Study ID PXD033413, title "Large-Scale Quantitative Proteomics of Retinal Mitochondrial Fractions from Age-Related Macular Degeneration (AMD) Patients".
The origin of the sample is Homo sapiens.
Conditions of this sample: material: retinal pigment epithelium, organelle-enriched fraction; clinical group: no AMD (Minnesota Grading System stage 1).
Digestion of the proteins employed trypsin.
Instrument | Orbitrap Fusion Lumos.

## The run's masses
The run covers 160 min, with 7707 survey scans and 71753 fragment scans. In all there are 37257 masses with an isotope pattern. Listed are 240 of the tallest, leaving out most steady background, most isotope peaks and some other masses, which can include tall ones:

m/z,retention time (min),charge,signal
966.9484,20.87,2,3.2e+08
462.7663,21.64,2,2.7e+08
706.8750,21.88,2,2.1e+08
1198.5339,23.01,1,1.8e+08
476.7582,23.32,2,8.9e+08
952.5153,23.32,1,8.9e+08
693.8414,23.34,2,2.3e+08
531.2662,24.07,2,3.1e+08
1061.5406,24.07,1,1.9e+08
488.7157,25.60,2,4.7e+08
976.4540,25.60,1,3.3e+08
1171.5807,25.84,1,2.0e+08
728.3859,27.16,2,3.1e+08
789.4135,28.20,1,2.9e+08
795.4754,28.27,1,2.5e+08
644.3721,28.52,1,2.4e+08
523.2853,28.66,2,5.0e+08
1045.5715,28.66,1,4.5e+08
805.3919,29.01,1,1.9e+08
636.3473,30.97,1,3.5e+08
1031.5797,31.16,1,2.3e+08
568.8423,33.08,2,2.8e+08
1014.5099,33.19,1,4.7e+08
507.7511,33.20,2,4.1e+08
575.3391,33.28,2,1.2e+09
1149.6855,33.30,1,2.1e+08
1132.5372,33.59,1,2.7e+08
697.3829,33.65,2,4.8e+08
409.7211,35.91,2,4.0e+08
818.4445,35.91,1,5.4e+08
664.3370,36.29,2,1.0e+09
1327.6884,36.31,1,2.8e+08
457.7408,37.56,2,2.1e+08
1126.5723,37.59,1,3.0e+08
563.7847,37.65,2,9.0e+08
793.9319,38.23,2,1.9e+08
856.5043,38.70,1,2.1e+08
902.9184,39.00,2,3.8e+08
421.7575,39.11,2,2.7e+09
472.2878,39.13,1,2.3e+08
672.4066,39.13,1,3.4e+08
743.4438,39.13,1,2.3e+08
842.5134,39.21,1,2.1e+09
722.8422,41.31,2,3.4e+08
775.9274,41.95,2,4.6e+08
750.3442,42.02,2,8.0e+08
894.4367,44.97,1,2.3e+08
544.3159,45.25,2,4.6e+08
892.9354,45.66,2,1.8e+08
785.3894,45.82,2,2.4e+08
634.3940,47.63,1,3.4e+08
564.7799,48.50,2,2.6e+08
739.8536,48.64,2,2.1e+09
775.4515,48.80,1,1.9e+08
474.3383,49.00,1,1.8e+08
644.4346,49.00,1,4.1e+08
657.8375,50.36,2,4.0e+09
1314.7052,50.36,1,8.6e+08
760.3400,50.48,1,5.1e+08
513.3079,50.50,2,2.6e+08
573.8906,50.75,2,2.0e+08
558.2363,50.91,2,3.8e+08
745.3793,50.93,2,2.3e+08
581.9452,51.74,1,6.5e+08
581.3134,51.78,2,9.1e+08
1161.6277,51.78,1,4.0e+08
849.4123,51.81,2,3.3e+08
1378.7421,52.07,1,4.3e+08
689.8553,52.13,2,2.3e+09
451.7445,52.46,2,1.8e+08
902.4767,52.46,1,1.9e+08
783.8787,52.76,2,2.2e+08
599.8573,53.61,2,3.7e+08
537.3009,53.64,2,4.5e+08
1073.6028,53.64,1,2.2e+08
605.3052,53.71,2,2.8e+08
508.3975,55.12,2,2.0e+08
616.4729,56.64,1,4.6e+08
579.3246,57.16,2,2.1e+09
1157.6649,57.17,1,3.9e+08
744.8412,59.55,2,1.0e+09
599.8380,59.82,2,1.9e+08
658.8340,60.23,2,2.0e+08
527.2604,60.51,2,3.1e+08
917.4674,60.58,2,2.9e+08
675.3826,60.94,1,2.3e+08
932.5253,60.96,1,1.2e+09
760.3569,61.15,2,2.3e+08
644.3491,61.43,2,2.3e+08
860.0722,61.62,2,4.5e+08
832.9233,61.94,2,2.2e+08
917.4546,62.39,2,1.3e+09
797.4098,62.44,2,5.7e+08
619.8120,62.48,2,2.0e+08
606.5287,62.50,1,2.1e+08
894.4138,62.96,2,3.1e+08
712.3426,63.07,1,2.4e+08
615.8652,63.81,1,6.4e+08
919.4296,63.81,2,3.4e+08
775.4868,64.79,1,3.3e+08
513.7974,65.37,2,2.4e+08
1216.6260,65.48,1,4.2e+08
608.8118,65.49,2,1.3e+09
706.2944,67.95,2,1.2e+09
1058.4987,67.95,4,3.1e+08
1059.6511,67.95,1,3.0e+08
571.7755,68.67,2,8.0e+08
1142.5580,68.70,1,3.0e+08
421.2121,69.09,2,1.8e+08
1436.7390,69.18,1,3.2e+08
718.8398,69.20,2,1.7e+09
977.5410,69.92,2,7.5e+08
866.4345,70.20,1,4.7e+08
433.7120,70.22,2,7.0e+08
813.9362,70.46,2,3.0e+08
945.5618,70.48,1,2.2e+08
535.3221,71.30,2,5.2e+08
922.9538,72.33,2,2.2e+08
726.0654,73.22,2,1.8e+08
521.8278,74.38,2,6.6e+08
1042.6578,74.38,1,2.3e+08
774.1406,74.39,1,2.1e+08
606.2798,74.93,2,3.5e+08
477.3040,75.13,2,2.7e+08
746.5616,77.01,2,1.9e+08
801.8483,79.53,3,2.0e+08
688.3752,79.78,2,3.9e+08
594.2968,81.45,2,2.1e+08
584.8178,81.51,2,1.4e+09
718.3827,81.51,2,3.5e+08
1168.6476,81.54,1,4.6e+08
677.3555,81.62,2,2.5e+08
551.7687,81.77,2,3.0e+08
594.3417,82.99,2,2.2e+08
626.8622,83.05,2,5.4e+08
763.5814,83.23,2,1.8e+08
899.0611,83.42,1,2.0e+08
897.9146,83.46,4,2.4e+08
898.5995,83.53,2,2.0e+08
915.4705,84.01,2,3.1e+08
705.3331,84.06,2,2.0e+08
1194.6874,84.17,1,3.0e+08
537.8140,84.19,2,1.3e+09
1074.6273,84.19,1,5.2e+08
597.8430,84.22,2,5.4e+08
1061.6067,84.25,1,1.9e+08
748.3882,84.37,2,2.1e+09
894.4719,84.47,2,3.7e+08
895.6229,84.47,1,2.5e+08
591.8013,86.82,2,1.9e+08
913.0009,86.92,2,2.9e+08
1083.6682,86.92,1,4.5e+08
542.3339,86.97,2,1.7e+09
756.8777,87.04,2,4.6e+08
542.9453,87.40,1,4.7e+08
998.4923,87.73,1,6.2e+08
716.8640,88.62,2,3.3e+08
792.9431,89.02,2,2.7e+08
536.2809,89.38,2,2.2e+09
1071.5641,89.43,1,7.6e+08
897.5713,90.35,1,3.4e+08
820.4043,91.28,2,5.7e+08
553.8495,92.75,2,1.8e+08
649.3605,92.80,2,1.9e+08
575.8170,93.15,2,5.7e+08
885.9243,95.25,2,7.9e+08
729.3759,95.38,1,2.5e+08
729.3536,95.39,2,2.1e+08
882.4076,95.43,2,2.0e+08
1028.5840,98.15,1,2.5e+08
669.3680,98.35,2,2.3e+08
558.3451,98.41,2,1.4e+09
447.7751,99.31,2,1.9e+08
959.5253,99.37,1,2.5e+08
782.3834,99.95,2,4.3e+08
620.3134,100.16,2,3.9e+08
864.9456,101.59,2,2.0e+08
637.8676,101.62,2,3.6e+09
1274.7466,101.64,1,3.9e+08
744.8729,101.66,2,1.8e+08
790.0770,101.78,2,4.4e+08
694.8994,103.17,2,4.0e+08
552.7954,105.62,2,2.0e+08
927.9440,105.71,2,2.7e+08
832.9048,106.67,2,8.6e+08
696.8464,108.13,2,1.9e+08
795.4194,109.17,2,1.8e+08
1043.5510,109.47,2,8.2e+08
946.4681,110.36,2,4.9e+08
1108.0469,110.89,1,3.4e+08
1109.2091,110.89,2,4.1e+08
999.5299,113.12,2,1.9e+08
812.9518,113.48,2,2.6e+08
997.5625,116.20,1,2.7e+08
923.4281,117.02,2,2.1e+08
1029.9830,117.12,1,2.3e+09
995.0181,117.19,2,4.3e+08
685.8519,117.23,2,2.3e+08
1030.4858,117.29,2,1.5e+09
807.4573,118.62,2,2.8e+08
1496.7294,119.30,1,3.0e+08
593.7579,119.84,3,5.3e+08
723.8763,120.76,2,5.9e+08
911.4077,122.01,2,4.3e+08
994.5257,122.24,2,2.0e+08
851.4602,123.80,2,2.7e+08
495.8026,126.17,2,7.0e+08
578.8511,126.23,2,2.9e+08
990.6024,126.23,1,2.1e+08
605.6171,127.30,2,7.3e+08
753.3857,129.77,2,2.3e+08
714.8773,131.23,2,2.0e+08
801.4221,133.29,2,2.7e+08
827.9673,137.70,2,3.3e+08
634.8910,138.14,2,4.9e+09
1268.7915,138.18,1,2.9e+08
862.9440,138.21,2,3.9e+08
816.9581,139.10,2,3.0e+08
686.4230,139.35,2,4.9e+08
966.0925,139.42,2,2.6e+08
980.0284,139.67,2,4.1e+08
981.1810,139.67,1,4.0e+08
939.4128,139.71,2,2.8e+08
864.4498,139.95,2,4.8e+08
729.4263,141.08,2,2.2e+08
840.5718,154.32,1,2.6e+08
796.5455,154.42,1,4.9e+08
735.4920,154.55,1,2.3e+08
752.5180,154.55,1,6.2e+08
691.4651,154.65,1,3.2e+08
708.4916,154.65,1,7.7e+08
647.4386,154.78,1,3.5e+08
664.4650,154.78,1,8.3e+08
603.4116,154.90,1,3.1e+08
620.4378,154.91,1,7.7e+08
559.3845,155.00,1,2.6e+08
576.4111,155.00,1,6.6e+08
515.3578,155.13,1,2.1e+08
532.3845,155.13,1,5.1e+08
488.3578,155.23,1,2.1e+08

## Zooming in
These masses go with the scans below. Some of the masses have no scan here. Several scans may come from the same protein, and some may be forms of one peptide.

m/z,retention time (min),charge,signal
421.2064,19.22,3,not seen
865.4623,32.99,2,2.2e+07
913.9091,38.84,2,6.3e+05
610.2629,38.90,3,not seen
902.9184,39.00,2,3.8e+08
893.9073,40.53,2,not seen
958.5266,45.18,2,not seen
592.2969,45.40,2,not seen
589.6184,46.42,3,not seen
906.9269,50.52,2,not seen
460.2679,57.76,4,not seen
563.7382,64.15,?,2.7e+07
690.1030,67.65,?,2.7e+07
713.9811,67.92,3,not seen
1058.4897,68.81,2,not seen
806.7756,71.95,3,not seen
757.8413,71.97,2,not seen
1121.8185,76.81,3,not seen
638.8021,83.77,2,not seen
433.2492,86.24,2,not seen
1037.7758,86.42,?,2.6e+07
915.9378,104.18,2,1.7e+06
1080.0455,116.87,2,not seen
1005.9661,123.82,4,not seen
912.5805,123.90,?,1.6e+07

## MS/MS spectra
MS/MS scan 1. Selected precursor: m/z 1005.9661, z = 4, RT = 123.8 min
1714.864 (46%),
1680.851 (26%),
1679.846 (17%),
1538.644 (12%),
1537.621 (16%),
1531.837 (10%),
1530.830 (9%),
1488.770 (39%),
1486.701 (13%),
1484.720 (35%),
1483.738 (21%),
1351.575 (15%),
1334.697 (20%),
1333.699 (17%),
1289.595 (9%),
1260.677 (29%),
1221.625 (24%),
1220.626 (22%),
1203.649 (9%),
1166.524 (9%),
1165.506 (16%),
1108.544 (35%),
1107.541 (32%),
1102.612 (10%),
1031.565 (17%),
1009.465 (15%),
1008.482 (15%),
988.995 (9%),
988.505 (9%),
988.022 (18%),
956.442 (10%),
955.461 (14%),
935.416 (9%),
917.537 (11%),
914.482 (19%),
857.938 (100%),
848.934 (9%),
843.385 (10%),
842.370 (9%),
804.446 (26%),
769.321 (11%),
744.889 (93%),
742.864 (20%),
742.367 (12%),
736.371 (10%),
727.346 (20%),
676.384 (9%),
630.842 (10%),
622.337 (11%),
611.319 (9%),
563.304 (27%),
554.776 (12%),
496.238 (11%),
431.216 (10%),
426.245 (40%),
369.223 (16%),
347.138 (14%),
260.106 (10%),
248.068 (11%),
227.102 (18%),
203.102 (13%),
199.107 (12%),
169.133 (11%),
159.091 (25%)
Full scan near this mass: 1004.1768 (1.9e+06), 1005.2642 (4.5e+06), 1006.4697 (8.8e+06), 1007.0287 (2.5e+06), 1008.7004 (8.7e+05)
Identified fragments: y3 +PPR 369.223, y4 +G 426.245, y5 +H 563.304, y6 +L 676.384, y7 +Q 804.446, y8 +I 917.537, y9 +N 1031.565, y10 +A 1102.612, y11 +T 1203.649, y12 +G 1260.677, y12^2 630.842, y14 +PM 1488.770, y14^2 744.889, y16 +PE 1714.864, y16^2 857.938, y17^2 +L 914.482, y18^2 +F 988.022, b10 1165.506, b11 +W 1351.575, b13^2 +GE 769.321, y12-NH3^2 622.337, y14-NH3^2 736.371, y16-H2O^2 848.934, y20-H2O^2 1108.544, a2 203.102, PE-CO internal 199.107, PE internal 227.102, SC[Carbamidomethyl] internal 248.068, C[Carbamidomethyl]V internal 260.106, SC[Carbamidomethyl]V internal 347.138, imm. W 159.091
Proposed peptide: TEFKVDSDDQWGEYSC[Carbamidomethyl]VFLPEPMGTANIQLHGPPR
Est. probability: 0.99

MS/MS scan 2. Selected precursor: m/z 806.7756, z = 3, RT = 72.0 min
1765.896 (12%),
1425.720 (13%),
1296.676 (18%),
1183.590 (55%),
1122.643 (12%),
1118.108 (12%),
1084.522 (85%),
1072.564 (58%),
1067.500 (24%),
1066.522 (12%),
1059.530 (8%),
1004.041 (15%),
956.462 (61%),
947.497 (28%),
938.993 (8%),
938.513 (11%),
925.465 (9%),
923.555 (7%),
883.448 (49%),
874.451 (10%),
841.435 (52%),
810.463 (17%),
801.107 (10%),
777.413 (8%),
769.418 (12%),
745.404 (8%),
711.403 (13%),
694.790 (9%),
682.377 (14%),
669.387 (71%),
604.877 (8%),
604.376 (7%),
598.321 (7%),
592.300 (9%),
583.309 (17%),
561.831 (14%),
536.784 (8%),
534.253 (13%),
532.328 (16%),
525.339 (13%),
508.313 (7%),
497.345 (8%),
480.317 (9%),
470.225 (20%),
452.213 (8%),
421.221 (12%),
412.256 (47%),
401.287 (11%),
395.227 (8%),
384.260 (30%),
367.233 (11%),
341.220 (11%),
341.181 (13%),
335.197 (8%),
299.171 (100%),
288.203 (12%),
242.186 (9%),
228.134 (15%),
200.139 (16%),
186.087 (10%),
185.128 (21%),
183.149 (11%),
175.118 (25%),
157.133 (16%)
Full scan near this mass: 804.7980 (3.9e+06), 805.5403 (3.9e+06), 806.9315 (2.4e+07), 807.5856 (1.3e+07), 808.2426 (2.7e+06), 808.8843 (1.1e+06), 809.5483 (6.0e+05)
Identified fragments: y1 +R 175.118, y2 +I 288.203, y3 +I 401.287, y4 +M 532.328, y5 +H 669.387, y5^2 335.197, y7 +GD 841.435, y7^2 421.221, y8 +D 956.462, y9 +Q 1084.522, y10 +V 1183.590, y10^2 592.300, y11 +I 1296.676, y12 +E 1425.720, y13^2 +K 777.413, y15 +PD 1765.896, y15^2 883.448, y16^2 +K 947.497, y17^2 +L 1004.041, y19^3 +NL 745.404, b2 +IA 185.128, b3 +N 299.171, b4 +L 412.256, b5 +L 525.339, b10 1122.643, b10^2 561.831, y3-NH3 384.260, y8-NH3^2 470.225, y9-H2O 1066.522, y9-NH3 1067.500, y9-NH3^2 534.253, y15-H2O^2 874.451, y16-NH3^2 938.993, b4-NH3 395.227, b5-NH3 508.313, b7-NH3^2 367.233, a2 157.133, a5 497.345, precursor-NH3^3 801.107, AN internal 186.087, NL-CO internal 200.139, NL internal 228.134, LK internal 242.186, KPD internal 341.181, NLL internal 341.220, PDKEI internal 583.309, PDKEIV internal 682.377
Proposed peptide: IANLLKPDKEIVQDGDHMIIR
Est. probability: 0.99

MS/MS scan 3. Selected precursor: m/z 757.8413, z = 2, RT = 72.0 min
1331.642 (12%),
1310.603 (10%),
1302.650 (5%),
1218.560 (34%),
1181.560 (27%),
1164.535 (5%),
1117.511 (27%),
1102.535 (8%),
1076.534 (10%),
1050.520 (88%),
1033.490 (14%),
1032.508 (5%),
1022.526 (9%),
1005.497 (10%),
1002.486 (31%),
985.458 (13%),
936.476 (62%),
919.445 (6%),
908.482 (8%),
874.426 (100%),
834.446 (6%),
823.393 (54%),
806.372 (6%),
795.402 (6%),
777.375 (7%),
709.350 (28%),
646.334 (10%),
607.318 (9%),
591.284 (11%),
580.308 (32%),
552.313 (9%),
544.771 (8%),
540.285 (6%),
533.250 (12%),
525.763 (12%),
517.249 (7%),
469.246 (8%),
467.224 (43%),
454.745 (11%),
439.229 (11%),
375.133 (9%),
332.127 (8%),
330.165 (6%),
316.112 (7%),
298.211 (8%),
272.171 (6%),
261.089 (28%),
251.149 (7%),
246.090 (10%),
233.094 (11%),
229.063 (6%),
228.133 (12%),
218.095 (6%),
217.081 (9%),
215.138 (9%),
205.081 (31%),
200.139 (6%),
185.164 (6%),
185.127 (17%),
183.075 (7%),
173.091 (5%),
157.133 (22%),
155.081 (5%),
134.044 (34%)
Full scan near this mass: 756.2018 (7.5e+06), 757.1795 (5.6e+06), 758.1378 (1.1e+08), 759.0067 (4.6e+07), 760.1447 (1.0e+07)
Identified fragments: y1 +D 134.044, y2 +A 205.081, b2 +SE 217.081, b3 +L 330.165, b4 +H 467.224, b5 +I 580.308, b6 +E 709.350, b7 +N 823.393, b8 +L 936.476, b9 +N 1050.520, b9^2 525.763, b10 +M 1181.560, b10^2 591.284, b11 +E 1310.603, y3-H2O 316.112, b7-NH3 806.372, b8-NH3 919.445, b9-H2O 1032.508, b9-NH3 1033.490, b9-NH3^2 517.249, b10-NH3 1164.535, a4 439.229, a5 552.313, a7 795.402, a8 908.482, a9 1022.526, NL-CO internal 200.139, NM-CO internal 218.095, NL internal 228.133, ME-CO internal 233.094, NM internal 246.090, LH internal 251.149, ME internal 261.089, MEA internal 332.127, NME internal 375.133
Proposed peptide: SELHIENLNMEAD
Est. probability: 0.99

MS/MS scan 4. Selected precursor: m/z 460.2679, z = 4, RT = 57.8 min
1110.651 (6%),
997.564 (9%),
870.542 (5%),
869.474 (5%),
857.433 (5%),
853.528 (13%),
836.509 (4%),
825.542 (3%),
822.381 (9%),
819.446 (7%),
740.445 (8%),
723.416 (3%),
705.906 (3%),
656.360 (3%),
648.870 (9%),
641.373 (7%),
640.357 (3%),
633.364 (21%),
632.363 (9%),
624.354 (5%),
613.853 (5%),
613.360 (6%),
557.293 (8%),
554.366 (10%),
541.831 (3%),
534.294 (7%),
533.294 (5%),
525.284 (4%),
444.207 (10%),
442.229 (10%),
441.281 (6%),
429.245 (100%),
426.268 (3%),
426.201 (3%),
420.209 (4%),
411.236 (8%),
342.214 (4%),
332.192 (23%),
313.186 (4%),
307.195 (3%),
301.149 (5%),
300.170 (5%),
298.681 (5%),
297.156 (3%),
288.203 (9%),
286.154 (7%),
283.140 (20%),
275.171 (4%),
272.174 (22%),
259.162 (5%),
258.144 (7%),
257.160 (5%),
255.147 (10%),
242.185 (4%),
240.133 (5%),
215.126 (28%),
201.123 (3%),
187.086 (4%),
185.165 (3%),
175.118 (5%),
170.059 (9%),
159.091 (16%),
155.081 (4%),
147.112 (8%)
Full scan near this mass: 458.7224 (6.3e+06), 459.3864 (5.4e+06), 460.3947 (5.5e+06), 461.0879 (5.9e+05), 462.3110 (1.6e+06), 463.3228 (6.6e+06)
Identified fragments: y1 +K 147.112, y2 +Q 275.171, y3 +G 332.192, y4 +P 429.245, y4^2 215.126, y6 +AL 613.360, y8 +ED 857.433, y14^2 705.906, b2 +WL 300.170, b6 641.373, b7 +V 740.445, b8 +L 853.528, b10 +KE 1110.651, b12^2 +DA 648.870, y2-H2O 257.160, y2-NH3 258.144, y8-H2O^2 420.209, b3-NH3 411.236, b5-NH3 525.284, b6-NH3 624.354, b7-NH3 723.416, b8-NH3 836.509, b12-NH3^2 640.357, a2 272.174, PG internal 155.081, LK internal 242.185, PGQ internal 283.140, GGVV internal 313.186, KGGV internal 342.214, KEDA internal 444.207, imm. W 159.091
Proposed peptide: WLKGGVVLKEDALPGQK
Est. probability: 0.99

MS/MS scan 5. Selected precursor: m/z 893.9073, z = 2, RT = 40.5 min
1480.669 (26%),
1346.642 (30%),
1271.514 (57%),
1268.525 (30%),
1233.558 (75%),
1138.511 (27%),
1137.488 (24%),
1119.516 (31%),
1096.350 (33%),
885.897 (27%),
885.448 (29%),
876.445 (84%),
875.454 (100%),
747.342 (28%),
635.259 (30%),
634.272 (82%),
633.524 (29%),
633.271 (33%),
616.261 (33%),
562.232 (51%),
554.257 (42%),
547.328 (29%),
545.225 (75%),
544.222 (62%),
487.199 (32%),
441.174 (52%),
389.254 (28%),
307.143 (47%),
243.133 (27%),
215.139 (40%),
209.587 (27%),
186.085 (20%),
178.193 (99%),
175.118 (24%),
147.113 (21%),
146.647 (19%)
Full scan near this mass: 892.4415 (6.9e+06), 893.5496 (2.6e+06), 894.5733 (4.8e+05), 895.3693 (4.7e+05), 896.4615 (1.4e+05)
Identified fragments: y1 +K 147.113, y2 +C[Carbamidomethyl] 307.143, y10 1119.516, y11 +N 1233.558, y12 +I 1346.642, b4 441.174, b5 +I 554.257, b11 1137.488, b12 +M 1268.525, b14 +LV 1480.669
Proposed peptide: SSEHINEGET[Dehydrated]AMLVC[Carbamidomethyl]K
Est. probability: 0.20
Alternative assignments: SSEHINE[Dehydrated]GETAMLVC[Carbamidomethyl]K, 0.10; SSEHINEGE[Dehydrated]TAMLVC[Carbamidomethyl]K, 0.10
Localization is not certain.

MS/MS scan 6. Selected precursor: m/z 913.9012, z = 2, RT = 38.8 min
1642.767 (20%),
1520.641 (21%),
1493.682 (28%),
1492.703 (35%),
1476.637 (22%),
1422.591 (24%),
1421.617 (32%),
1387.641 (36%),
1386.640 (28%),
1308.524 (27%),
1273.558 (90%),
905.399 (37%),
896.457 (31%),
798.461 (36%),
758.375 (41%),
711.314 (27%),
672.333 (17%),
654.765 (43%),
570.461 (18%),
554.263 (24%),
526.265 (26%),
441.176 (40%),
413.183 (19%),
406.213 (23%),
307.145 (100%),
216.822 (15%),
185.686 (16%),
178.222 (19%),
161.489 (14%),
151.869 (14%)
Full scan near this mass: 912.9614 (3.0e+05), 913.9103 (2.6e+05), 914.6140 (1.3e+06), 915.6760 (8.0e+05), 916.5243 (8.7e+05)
Identified fragments: y2 +C[Carbamidomethyl]K 307.145, y3 +V 406.213, y11 1273.558, y12 +I 1386.640, b4 441.176, b5 +I 554.263, b12 1308.524, b12^2 654.765, b13 +L 1421.617, b13^2 711.314, b14 +V 1520.641, a4 413.183, a5 526.265, precursor-NH3^2 905.399, y12 iso1 1387.641
Proposed peptide: SSEHINEGETAMLVC[Carbamidomethyl]K and a sodium ion in place of a proton (+21.982 Da), position not fixed by the fragments
Est. probability: 0.40

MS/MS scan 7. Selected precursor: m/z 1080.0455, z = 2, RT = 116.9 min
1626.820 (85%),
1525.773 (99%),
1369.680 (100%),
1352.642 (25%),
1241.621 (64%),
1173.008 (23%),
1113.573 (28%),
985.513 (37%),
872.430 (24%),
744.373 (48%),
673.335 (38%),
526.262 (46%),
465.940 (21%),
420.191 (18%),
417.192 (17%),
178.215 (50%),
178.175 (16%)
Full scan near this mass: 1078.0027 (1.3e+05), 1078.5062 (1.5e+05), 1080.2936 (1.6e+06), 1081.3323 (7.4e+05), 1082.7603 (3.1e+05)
Identified fragments: y4 526.262, y5 +F 673.335, y6 +A 744.373, y7 +Q 872.430, y8 +L 985.513, y9 +Q 1113.573, y10 +Q 1241.621, y11 +Q 1369.680, y13 +GV 1525.773, y14 +T 1626.820, b4 420.191, y11-NH3 1352.642
Proposed peptide: FANSLTGVQQQLQAFSTYR
Est. probability: 0.99

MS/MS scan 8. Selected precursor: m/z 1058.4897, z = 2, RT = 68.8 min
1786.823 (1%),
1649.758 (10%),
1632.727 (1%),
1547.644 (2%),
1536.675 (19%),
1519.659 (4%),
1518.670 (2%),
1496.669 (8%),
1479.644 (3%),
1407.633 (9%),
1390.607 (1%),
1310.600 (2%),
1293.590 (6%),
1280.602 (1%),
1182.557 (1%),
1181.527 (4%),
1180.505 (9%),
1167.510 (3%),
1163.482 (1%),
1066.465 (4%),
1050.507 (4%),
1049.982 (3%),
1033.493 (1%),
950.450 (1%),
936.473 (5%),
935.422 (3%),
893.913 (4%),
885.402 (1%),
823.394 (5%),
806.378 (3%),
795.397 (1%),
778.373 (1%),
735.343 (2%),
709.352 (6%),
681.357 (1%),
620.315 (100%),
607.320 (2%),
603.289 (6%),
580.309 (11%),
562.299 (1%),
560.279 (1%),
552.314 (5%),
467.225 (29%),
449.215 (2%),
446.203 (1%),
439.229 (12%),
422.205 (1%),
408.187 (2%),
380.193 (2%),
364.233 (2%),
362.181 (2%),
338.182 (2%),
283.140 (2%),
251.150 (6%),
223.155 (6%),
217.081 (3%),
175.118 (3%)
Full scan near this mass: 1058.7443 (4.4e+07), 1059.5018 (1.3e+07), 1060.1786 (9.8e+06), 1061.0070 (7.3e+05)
Relative to scan 3, the neutral mass is about 601.30 Da heavier. The peaks in common include that scan's b2, b4, b5, b6, b7, b8 and b11. Moved by the same mass: that scan's y1 to 735.343 (y6 here), y2 to 806.378 (y7 here).
Identified fragments: y1 +R 175.118, y2 +Y 338.182, y5 +PGQ 620.315, y6 +D 735.343, y7 +A 806.378, y8 +E 935.422, y9 +M 1066.465, y10 +N 1180.505, y11 +L 1293.590, y12 +N 1407.633, y13 +E 1536.675, y14 +I 1649.758, y15 +H 1786.823, y15^2 893.913, y16^2 +L 950.450, b2 +SE 217.081, b4 +LH 467.225, b5 +I 580.309, b6 +E 709.352, b7 +N 823.394, b8 +L 936.473, b11 +NME 1310.600, b13 +AD 1496.669, y5-NH3 603.289, y10-NH3 1163.482, y12-NH3 1390.607, y13-H2O 1518.670, y13-NH3 1519.659, y15-NH3^2 885.402, b4-H2O 449.215, b5-H2O 562.299, b9-NH3 1033.493, b13-NH3 1479.644, b15-H2O 1632.727, a4 439.229, a5 552.314, a6 681.357, a7 795.397, precursor-NH3^2 1049.982, LH-CO internal 223.155, LH internal 251.150, PGQ internal 283.140, ELH-H2O internal 362.181, LHI internal 364.233, ELH internal 380.193, PGQY internal 446.203
Proposed peptide: SELHIENLNMEADPGQYR
Est. probability: 0.99

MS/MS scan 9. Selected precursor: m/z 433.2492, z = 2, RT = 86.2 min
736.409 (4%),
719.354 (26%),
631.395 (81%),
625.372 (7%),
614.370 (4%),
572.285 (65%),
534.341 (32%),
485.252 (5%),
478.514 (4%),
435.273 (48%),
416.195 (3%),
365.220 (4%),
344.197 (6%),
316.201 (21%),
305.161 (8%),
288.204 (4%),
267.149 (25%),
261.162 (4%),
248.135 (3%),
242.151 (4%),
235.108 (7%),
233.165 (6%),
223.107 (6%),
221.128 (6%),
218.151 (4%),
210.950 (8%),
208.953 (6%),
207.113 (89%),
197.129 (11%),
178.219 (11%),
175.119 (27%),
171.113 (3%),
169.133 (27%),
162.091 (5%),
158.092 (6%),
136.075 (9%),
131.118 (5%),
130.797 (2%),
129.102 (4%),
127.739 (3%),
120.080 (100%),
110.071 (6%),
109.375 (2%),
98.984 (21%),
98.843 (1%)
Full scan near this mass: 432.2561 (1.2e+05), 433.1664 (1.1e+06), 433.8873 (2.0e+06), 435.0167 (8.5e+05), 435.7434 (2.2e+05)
Identified fragments: y1 +R 175.119, y2 +L 288.204, y3 +F 435.273, y4 +V 534.341, y5 +P 631.395, y5^2 316.201, b2 +SF 235.108, y1-NH3 158.092, y5-NH3 614.370, a2 207.113, PV-CO internal 169.133, PV internal 197.129, FL-CO internal 233.165, FL internal 261.162, FPV internal 344.197, imm. F 120.080
Proposed peptide: SFPVFLR
Est. probability: 0.99

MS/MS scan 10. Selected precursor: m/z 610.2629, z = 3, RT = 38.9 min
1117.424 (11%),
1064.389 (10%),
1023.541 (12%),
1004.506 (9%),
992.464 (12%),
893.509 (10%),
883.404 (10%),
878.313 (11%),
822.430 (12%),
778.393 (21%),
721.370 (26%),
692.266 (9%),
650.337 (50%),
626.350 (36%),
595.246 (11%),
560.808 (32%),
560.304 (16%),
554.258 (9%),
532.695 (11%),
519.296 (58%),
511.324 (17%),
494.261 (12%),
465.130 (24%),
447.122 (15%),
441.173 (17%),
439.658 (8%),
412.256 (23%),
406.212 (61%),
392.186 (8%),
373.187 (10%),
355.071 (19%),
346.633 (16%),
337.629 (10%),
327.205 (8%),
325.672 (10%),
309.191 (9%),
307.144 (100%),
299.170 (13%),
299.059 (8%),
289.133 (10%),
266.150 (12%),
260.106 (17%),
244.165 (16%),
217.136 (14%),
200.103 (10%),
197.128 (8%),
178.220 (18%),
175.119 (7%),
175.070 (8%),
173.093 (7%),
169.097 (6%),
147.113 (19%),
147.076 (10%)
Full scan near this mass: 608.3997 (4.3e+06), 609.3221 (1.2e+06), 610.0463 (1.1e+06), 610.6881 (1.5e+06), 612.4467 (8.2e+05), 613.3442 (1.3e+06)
Identified fragments: y1 +K 147.113, y2 +C[Carbamidomethyl] 307.144, y3 +V 406.212, y4 +L 519.296, y5 +M 650.337, y5^2 325.672, y6 +A 721.370, b2 +SS 175.070, b4 +E[Cation:Al]H 465.130, b6^2 +IN 346.633, y2-H2O 289.133, b4-H2O 447.122, b6-H2O^2 337.629, a2 147.076, TA internal 173.093, VC[Carbamidomethyl] internal 260.106
Proposed peptide: SSEHINEGETAMLVC[Carbamidomethyl]K + an aluminium ion in place of three protons (+23.958 Da) (site open)
Est. probability: 0.90

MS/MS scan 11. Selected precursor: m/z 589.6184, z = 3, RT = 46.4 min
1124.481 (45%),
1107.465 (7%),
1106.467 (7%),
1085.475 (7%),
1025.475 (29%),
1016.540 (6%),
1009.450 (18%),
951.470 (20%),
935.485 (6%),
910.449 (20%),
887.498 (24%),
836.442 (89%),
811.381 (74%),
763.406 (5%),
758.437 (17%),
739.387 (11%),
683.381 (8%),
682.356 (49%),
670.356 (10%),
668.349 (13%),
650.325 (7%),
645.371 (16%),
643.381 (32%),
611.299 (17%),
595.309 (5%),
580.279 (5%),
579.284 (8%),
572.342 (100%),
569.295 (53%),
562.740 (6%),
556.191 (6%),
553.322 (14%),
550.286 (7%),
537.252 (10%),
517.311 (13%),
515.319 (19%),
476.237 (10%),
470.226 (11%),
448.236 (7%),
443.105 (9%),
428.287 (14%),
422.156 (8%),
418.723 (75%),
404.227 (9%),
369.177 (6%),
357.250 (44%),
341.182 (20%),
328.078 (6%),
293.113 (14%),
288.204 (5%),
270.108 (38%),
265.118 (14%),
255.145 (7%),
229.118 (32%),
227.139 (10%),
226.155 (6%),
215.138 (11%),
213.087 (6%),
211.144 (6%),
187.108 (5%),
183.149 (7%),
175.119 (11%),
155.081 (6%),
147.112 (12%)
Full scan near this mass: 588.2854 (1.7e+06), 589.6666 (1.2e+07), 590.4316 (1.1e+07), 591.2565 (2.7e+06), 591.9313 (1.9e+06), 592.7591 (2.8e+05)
Identified fragments: y1 +K 147.112, y3 +PL 357.250, y4 +A 428.287, y5 +S 515.319, y6 +G 572.342, y7 +A 643.381, y11 1085.475, b2 +KP 226.155, b4 +ED 470.226, b5 +V 569.295, b9 1009.450, b10 +D 1124.481, b10^2 562.740, b10-H2O 1106.467, DDD[Dehydrated] internal 328.078, DDD[Dehydrated]D internal 443.105, b10-H2O iso1 1107.465
Proposed peptide: KPEDVLDDD[Dehydrated]DAGSAPLK
Est. probability: 0.30
Alternative assignments: KPEDVLD[Dehydrated]DDDAGSAPLK, 0.25; KPEDVLDD[Dehydrated]DDAGSAPLK, 0.25; KPEDVLDDDD[Dehydrated]AGSAPLK, 0.05
Localization is not certain.

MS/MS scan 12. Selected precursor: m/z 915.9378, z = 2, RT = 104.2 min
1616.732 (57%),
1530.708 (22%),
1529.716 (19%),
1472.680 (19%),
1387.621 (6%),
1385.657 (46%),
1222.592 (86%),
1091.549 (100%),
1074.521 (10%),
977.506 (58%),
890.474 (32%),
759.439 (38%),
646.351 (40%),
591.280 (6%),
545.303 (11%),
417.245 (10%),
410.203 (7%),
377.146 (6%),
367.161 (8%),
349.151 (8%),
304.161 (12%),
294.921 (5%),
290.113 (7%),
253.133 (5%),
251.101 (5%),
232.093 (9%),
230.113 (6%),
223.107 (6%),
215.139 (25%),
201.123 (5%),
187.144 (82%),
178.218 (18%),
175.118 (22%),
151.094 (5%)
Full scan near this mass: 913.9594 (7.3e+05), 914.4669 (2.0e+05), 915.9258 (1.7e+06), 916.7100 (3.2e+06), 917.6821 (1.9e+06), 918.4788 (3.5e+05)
Identified fragments: y1 +R 175.118, y2 +E 304.161, y3 +I 417.245, y4 +Q 545.303, y5 +T 646.351, y6 +L 759.439, y7 +M 890.474, y8 +S 977.506, y9 +N 1091.549, y10 +M 1222.592, y11 +Y 1385.657, y12 +S 1472.680, y13 +G 1529.716, y14 +S 1616.732, b2 +TL 215.139, y9-NH3 1074.521, b6-H2O 591.280, a2 187.144, LS internal 201.123, SY-CO internal 223.107, TQ internal 230.113, SGS internal 232.093, SY internal 251.101, y13 iso1 1530.708
Proposed peptide: TLSGSYMNSMLTQIER
Est. probability: 0.99

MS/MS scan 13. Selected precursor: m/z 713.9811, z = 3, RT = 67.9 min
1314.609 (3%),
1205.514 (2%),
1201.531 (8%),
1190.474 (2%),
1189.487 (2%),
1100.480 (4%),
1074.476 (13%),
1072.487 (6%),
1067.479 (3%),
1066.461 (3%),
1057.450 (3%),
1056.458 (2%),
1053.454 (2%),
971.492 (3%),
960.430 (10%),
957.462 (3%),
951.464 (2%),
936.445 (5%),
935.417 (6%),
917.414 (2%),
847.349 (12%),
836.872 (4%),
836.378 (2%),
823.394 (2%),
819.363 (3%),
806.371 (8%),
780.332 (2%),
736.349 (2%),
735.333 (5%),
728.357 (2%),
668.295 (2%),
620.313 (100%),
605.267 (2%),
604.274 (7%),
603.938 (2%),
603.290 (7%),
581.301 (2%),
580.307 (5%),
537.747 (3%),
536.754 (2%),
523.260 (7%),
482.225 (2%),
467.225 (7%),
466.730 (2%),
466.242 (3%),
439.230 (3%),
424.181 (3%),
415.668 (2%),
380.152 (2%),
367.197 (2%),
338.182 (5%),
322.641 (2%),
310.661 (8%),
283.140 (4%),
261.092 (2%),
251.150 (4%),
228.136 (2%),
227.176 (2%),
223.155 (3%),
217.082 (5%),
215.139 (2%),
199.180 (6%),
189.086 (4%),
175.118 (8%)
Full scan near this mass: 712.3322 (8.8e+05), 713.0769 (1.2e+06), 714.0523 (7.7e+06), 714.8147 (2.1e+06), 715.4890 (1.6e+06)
Against scan 8, this peptide measures about 23.96 Da heavier. Recurring here: that scan's b5, y1, y2, y5, y6, y7, y8 and y9. Moved by the same mass: scan 8's b7 to 847.349, b8 to 960.430.
Identified fragments: y1 +R 175.118, y2 +Y 338.182, y3 +Q 466.242, y4 +G 523.260, y5 +P 620.313, y5^2 310.661, y6 +D 735.333, y7 +A 806.371, y8 +E 935.417, y9 +M 1066.461, b2 +SE 217.082, b4 +LH 467.225, b5 +I 580.307, b7 +E[Cation:Al]N 847.349, b7^2 424.181, b8 +L 960.430, b9 +N 1074.476, b9^2 537.747, b10 +M 1205.514, y5-NH3 603.290, y8-H2O 917.414, b7-NH3^2 415.668, b9-H2O 1056.458, b9-NH3 1057.450, a2 189.086, a4 439.230, LH-CO internal 223.155, LH internal 251.150, PGQ internal 283.140
Proposed peptide: SELHIENLNMEADPGQYR plus an aluminium ion in place of three protons (+23.958 Da), site not determined
Est. probability: 0.90

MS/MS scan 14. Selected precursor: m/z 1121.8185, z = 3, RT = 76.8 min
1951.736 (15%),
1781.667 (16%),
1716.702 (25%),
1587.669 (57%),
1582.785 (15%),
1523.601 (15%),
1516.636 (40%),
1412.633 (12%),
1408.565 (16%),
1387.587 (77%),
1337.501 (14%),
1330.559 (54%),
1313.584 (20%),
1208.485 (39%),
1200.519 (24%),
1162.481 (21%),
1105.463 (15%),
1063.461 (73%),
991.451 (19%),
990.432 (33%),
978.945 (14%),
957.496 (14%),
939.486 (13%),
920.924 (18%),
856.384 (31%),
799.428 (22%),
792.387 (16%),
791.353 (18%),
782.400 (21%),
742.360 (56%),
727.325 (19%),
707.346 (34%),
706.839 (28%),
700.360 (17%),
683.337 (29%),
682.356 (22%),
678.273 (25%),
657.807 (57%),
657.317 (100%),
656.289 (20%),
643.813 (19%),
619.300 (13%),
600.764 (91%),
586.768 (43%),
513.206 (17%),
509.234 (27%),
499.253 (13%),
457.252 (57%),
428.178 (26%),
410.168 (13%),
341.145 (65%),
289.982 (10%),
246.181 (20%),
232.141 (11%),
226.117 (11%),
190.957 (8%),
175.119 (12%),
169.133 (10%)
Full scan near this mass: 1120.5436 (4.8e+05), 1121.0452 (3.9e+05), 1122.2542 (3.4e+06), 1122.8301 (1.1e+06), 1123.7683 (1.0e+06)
Identified fragments: y2 +VK 246.181, y5 +EED 619.300, y10 1208.485, y11 +E 1337.501, y12 +A 1408.565, y13 +D 1523.601, y15 +EE 1781.667, b7 678.273, b8 +I 791.353, b11 +SGQ 1063.461, b12 +H 1200.519, b12^2 600.764, b13 +L 1313.584, b13^2 657.317, b14^2 +V 706.839, b15^2 +A 742.360, b16 +V 1582.785, b18^2 +EE 920.924, b14^2 iso1 707.346
Proposed peptide: C[Pyro-carbamidomethyl]GSGPVHISGQHLVAVEEDAESEDEEEEDVK
Est. probability: 0.35

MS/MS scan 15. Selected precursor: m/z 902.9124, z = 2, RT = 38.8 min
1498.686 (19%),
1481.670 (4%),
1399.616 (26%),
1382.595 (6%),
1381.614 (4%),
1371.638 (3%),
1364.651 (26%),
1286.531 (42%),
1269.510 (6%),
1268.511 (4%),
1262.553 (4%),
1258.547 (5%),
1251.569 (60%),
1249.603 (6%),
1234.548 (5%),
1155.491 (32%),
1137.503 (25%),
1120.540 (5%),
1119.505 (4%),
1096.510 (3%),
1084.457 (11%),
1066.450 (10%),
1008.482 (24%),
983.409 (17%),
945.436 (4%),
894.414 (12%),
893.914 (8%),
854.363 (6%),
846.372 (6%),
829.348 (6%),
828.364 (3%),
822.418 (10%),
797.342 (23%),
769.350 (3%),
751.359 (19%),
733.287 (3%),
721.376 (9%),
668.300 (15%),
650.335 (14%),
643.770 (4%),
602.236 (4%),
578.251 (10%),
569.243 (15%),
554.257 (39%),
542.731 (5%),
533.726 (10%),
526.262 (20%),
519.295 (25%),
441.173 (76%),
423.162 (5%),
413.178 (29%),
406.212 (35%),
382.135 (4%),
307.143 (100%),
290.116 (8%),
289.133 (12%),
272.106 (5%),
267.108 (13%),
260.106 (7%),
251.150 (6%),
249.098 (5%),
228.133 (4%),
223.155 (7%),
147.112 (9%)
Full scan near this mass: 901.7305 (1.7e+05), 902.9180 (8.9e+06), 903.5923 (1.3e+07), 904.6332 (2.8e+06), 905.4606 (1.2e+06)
Compared with scan 10, the neutral mass is about 23.96 Da lighter. Recurring here: scan 10's y1, y2, y3, y4, y5 and y6. Moved by the same mass: scan 10's b4 to 441.173.
Identified fragments: y1 +K 147.112, y2 +C[Carbamidomethyl] 307.143, y3 +V 406.212, y4 +L 519.295, y5 +M 650.335, y6 +A 721.376, y7 +T 822.418, y9 +GE 1008.482, y11 +NE 1251.569, y12 +I 1364.651, y13^2 +H 751.359, b4 441.173, b5 +I 554.257, b6 +N 668.300, b7 +E 797.342, b8 +G 854.363, b9 +E 983.409, b10 +T 1084.457, b10^2 542.731, b11 +A 1155.491, b11^2 578.251, b12 +M 1286.531, b12^2 643.770, b13 +L 1399.616, b14 +V 1498.686, y2-H2O 289.133, y2-NH3 290.116, y10-H2O 1119.505, y11-NH3 1234.548, b4-H2O 423.162, b10-H2O 1066.450, b10-H2O^2 533.726, b11-H2O^2 569.243, b12-H2O 1268.511, b12-NH3 1269.510, b13-H2O 1381.614, b13-NH3 1382.595, b14-NH3 1481.670, a4 413.178, a5 526.262, a7 769.350, precursor-H2O^2 893.914, HI-CO internal 223.155, IN internal 228.133, EH-H2O internal 249.098, HI internal 251.150, VC[Carbamidomethyl] internal 260.106, EH internal 267.108, precursor-H2O^2 iso1 894.414
Proposed peptide: SSEHINEGETAMLVC[Carbamidomethyl]K
Est. probability: 0.99

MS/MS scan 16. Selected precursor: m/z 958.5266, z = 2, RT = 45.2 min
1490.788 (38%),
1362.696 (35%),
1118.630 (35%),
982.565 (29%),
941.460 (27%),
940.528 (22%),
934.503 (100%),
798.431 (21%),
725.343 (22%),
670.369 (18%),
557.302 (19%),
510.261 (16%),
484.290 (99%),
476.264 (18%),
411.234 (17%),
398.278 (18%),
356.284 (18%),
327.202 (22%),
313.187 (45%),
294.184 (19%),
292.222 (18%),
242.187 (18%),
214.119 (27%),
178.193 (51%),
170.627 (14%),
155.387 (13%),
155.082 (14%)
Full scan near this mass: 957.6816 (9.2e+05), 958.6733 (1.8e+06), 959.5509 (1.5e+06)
Identified fragments: y2 +FK 294.184, y8 934.503, y10 +AL 1118.630, y12 +ED 1362.696, y13 +K 1490.788, b3 +GGV 214.119, b4 +V 313.187, b8 798.431, b10 +AL 982.565, PG internal 155.082, LK internal 242.187, PGQK internal 411.234
Proposed peptide: GGVVLKEDALPGQKTEFK
Est. probability: 0.90

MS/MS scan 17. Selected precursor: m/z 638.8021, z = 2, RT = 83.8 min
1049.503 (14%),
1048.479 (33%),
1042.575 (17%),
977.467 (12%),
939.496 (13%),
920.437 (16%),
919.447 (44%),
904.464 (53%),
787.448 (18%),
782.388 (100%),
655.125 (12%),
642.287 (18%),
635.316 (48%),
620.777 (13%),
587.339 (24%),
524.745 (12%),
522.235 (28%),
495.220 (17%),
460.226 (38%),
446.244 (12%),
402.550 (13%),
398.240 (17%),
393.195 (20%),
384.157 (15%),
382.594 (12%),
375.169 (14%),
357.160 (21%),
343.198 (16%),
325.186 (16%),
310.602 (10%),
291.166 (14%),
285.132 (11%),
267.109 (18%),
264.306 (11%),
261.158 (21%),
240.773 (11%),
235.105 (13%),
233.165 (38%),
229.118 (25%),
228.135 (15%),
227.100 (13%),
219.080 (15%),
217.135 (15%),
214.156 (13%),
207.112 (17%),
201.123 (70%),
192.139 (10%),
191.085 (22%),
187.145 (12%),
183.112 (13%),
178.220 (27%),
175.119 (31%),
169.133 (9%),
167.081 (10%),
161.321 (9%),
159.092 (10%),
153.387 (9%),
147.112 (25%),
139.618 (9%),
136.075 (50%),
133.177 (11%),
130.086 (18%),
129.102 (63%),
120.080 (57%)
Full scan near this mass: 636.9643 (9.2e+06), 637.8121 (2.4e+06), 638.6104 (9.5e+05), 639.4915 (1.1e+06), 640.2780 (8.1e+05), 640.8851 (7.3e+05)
Identified fragments: y1 +R 175.119, y3 +MS 393.195, y4 +E 522.235, y5 +L 635.316, y6 +F 782.388, y7 +H 919.447, y7^2 460.226, y8 +E 1048.479, y8^2 524.745, b2 +DI 229.118, b4 +EH 495.220, b5 +F 642.287, a2 201.123, imm. F 120.080
Proposed peptide: DIEHFLEMSR
Est. probability: 0.99

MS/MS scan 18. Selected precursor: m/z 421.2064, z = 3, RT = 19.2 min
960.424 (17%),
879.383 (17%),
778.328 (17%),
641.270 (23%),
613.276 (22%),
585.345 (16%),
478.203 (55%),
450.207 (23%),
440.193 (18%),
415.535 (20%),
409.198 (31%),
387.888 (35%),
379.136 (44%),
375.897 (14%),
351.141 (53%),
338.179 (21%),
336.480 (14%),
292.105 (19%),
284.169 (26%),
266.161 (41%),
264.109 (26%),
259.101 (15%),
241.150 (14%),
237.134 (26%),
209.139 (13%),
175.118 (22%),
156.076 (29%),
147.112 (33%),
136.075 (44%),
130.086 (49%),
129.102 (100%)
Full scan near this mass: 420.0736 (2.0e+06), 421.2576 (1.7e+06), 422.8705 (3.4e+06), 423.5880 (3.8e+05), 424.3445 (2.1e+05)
Identified fragments: y1 +K 147.112, y2 +H 284.169, b4 379.136, b5 +V 478.203, b6 +Y 641.270, b7 +H 778.328, b8 +T 879.383, b8^2 440.193, y1-H2O 129.102, y1-NH3 130.086, y2-H2O 266.161, b9-H2O 960.424, a4 351.141, a5 450.207, a6 613.276, precursor-NH3^3 415.535, HV-CO internal 209.139, HV internal 237.134, D[Dehydrated]GH internal 292.105, imm. Y 136.075
Proposed peptide: SD[Dehydrated]GHVYHTVHK
Est. probability: 0.60
Alternative assignments: S[Dehydrated]DGHVYHTVHK, 0.25
Localization is not certain.

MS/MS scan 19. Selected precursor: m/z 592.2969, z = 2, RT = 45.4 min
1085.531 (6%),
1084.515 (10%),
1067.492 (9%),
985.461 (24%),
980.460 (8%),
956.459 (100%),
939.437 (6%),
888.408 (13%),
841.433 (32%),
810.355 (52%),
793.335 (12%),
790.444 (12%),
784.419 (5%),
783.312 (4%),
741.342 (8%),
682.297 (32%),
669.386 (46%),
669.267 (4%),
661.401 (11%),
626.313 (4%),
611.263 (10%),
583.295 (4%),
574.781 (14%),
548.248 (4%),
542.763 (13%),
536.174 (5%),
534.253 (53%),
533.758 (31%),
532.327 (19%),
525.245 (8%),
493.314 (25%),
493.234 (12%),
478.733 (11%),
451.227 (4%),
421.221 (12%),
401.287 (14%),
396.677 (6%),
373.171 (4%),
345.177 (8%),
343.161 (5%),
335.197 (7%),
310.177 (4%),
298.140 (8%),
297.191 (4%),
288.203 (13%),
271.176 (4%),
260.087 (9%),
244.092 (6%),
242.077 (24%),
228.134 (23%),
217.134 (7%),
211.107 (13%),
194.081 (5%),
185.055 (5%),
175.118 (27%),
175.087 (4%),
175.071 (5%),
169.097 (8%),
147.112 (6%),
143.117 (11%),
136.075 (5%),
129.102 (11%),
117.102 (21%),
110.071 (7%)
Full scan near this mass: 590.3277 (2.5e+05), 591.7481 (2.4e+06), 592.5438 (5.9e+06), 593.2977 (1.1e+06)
Relative to scan 2, this peptide measures about 1234.73 Da lighter. Recurring here: scan 2's y3, y4, y5, y5^2, y7, y7^2, y8 and y9.
Identified fragments: y1 +R 175.118, y2 +I 288.203, y3 +I 401.287, y4 +M 532.327, y5 +H 669.386, y5^2 335.197, y6 +D 784.419, y7 +G 841.433, y7^2 421.221, y8 +D 956.459, y8^2 478.733, y9 +Q 1084.515, y9^2 542.763, b2 +VQ 228.134, b3 +D 343.161, b7 783.312, y2-NH3 271.176, y8-NH3 939.437, y9-NH3 1067.492, y9-H2O^2 533.758, y9-NH3^2 534.253, b2-NH3 211.107, precursor-H2O^2 583.295, QD internal 244.092, imm. H 110.071
Proposed peptide: VQDGDHMIIR
Est. probability: 0.99

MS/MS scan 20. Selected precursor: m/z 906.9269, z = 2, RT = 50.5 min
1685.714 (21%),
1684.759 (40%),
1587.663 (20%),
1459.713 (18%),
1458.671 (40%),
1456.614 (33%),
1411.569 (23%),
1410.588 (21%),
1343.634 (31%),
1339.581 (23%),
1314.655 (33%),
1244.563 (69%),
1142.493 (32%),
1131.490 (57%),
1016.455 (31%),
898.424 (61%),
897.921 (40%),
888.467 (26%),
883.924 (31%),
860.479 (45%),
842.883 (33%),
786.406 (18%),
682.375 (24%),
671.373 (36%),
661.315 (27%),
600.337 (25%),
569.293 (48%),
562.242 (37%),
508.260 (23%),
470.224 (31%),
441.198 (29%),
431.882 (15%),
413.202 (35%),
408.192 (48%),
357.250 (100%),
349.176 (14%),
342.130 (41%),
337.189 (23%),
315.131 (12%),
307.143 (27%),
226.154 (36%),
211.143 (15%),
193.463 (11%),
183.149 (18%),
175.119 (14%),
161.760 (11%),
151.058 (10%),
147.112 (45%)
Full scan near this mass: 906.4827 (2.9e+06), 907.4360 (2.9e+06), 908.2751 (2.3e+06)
Identified fragments: y1 +K 147.112, y3 +PL 357.250, y6 +GS[Formyl]A 600.337, y7 +A 671.373, y8 +D 786.406, y10 +DD 1016.455, y11 +D 1131.490, y12 +L 1244.563, y13 +V 1343.634, y14 +D 1458.671, y16 +PE 1684.759, y16^2 842.883, b2 +KP 226.154, b4 +ED 470.224, b5 +V 569.293, b6 +L 682.375, b10 1142.493, b14 1456.614, b3-H2O 337.189, precursor-H2O^2 897.921, precursor-NH3^2 898.424, PL-CO internal 183.149, PL internal 211.143, AGS[Formyl]A internal 315.131, PED internal 342.130, PEDV internal 441.198
Proposed peptide: KPEDVLDDDDAGS[Formyl]APLK
Est. probability: 0.85

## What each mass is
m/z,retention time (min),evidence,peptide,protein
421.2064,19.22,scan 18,SD[Dehydrated]GHVYHTVHK (site uncertain),SLC20A2
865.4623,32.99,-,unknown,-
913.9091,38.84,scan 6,SSEHINEGETAMLVC[Carbamidomethyl]K with a sodium ion in place of a proton (+21.982 Da) (unlocalised) (only a guess),"BSG, if the peptide is right"
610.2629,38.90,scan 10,SSEHINEGETAMLVC[Carbamidomethyl]K with an aluminium ion in place of three protons (+23.958 Da) (unlocalised),BSG
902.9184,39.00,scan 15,SSEHINEGETAMLVC[Carbamidomethyl]K,BSG
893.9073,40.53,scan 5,SSEHINEGET[Dehydrated]AMLVC[Carbamidomethyl]K (only a guess),"BSG, if the peptide is right"
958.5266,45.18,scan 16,GGVVLKEDALPGQKTEFK,BSG
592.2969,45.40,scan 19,VQDGDHMIIR,RBP1
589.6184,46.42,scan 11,KPEDVLDDD[Dehydrated]DAGSAPLK (site uncertain),BSG
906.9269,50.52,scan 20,KPEDVLDDDDAGS[Formyl]APLK,BSG
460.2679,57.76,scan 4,WLKGGVVLKEDALPGQK,BSG
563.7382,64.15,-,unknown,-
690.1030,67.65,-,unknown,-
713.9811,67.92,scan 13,SELHIENLNMEADPGQYR with an aluminium ion in place of three protons (+23.958 Da); the site is not settled,BSG
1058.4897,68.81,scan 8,SELHIENLNMEADPGQYR,BSG
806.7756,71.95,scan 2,IANLLKPDKEIVQDGDHMIIR,RBP1
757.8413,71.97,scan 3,SELHIENLNMEAD,BSG
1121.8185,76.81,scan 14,C[Pyro-carbamidomethyl]GSGPVHISGQHLVAVEEDAESEDEEEEDVK (only a guess),"NPM1, if the peptide is right"
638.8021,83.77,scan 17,DIEHFLEMSR,STRIP2
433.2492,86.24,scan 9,SFPVFLR,TRPV4
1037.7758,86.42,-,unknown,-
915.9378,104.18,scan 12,TLSGSYMNSMLTQIER,SLCO1A2
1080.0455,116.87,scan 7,FANSLTGVQQQLQAFSTYR,SPTB
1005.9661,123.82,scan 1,TEFKVDSDDQWGEYSC[Carbamidomethyl]VFLPEPMGTANIQLHGPPR,BSG
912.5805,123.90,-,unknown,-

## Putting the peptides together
- Scans 1, 3, 4, 8, 10, 11, 13, 15, 16 and 20: 7 peptides of Basigin (BSG, P35613). These scans cover residues 171-222, 228-243, 283-300 and 350-366 of its 385 residues. Scans 5 and 6 may belong here too.
- Scans 2 and 19: 2 peptides of Retinol-binding protein 1 (RBP1, P09455). These scans cover residues 33-53 of its 135 residues.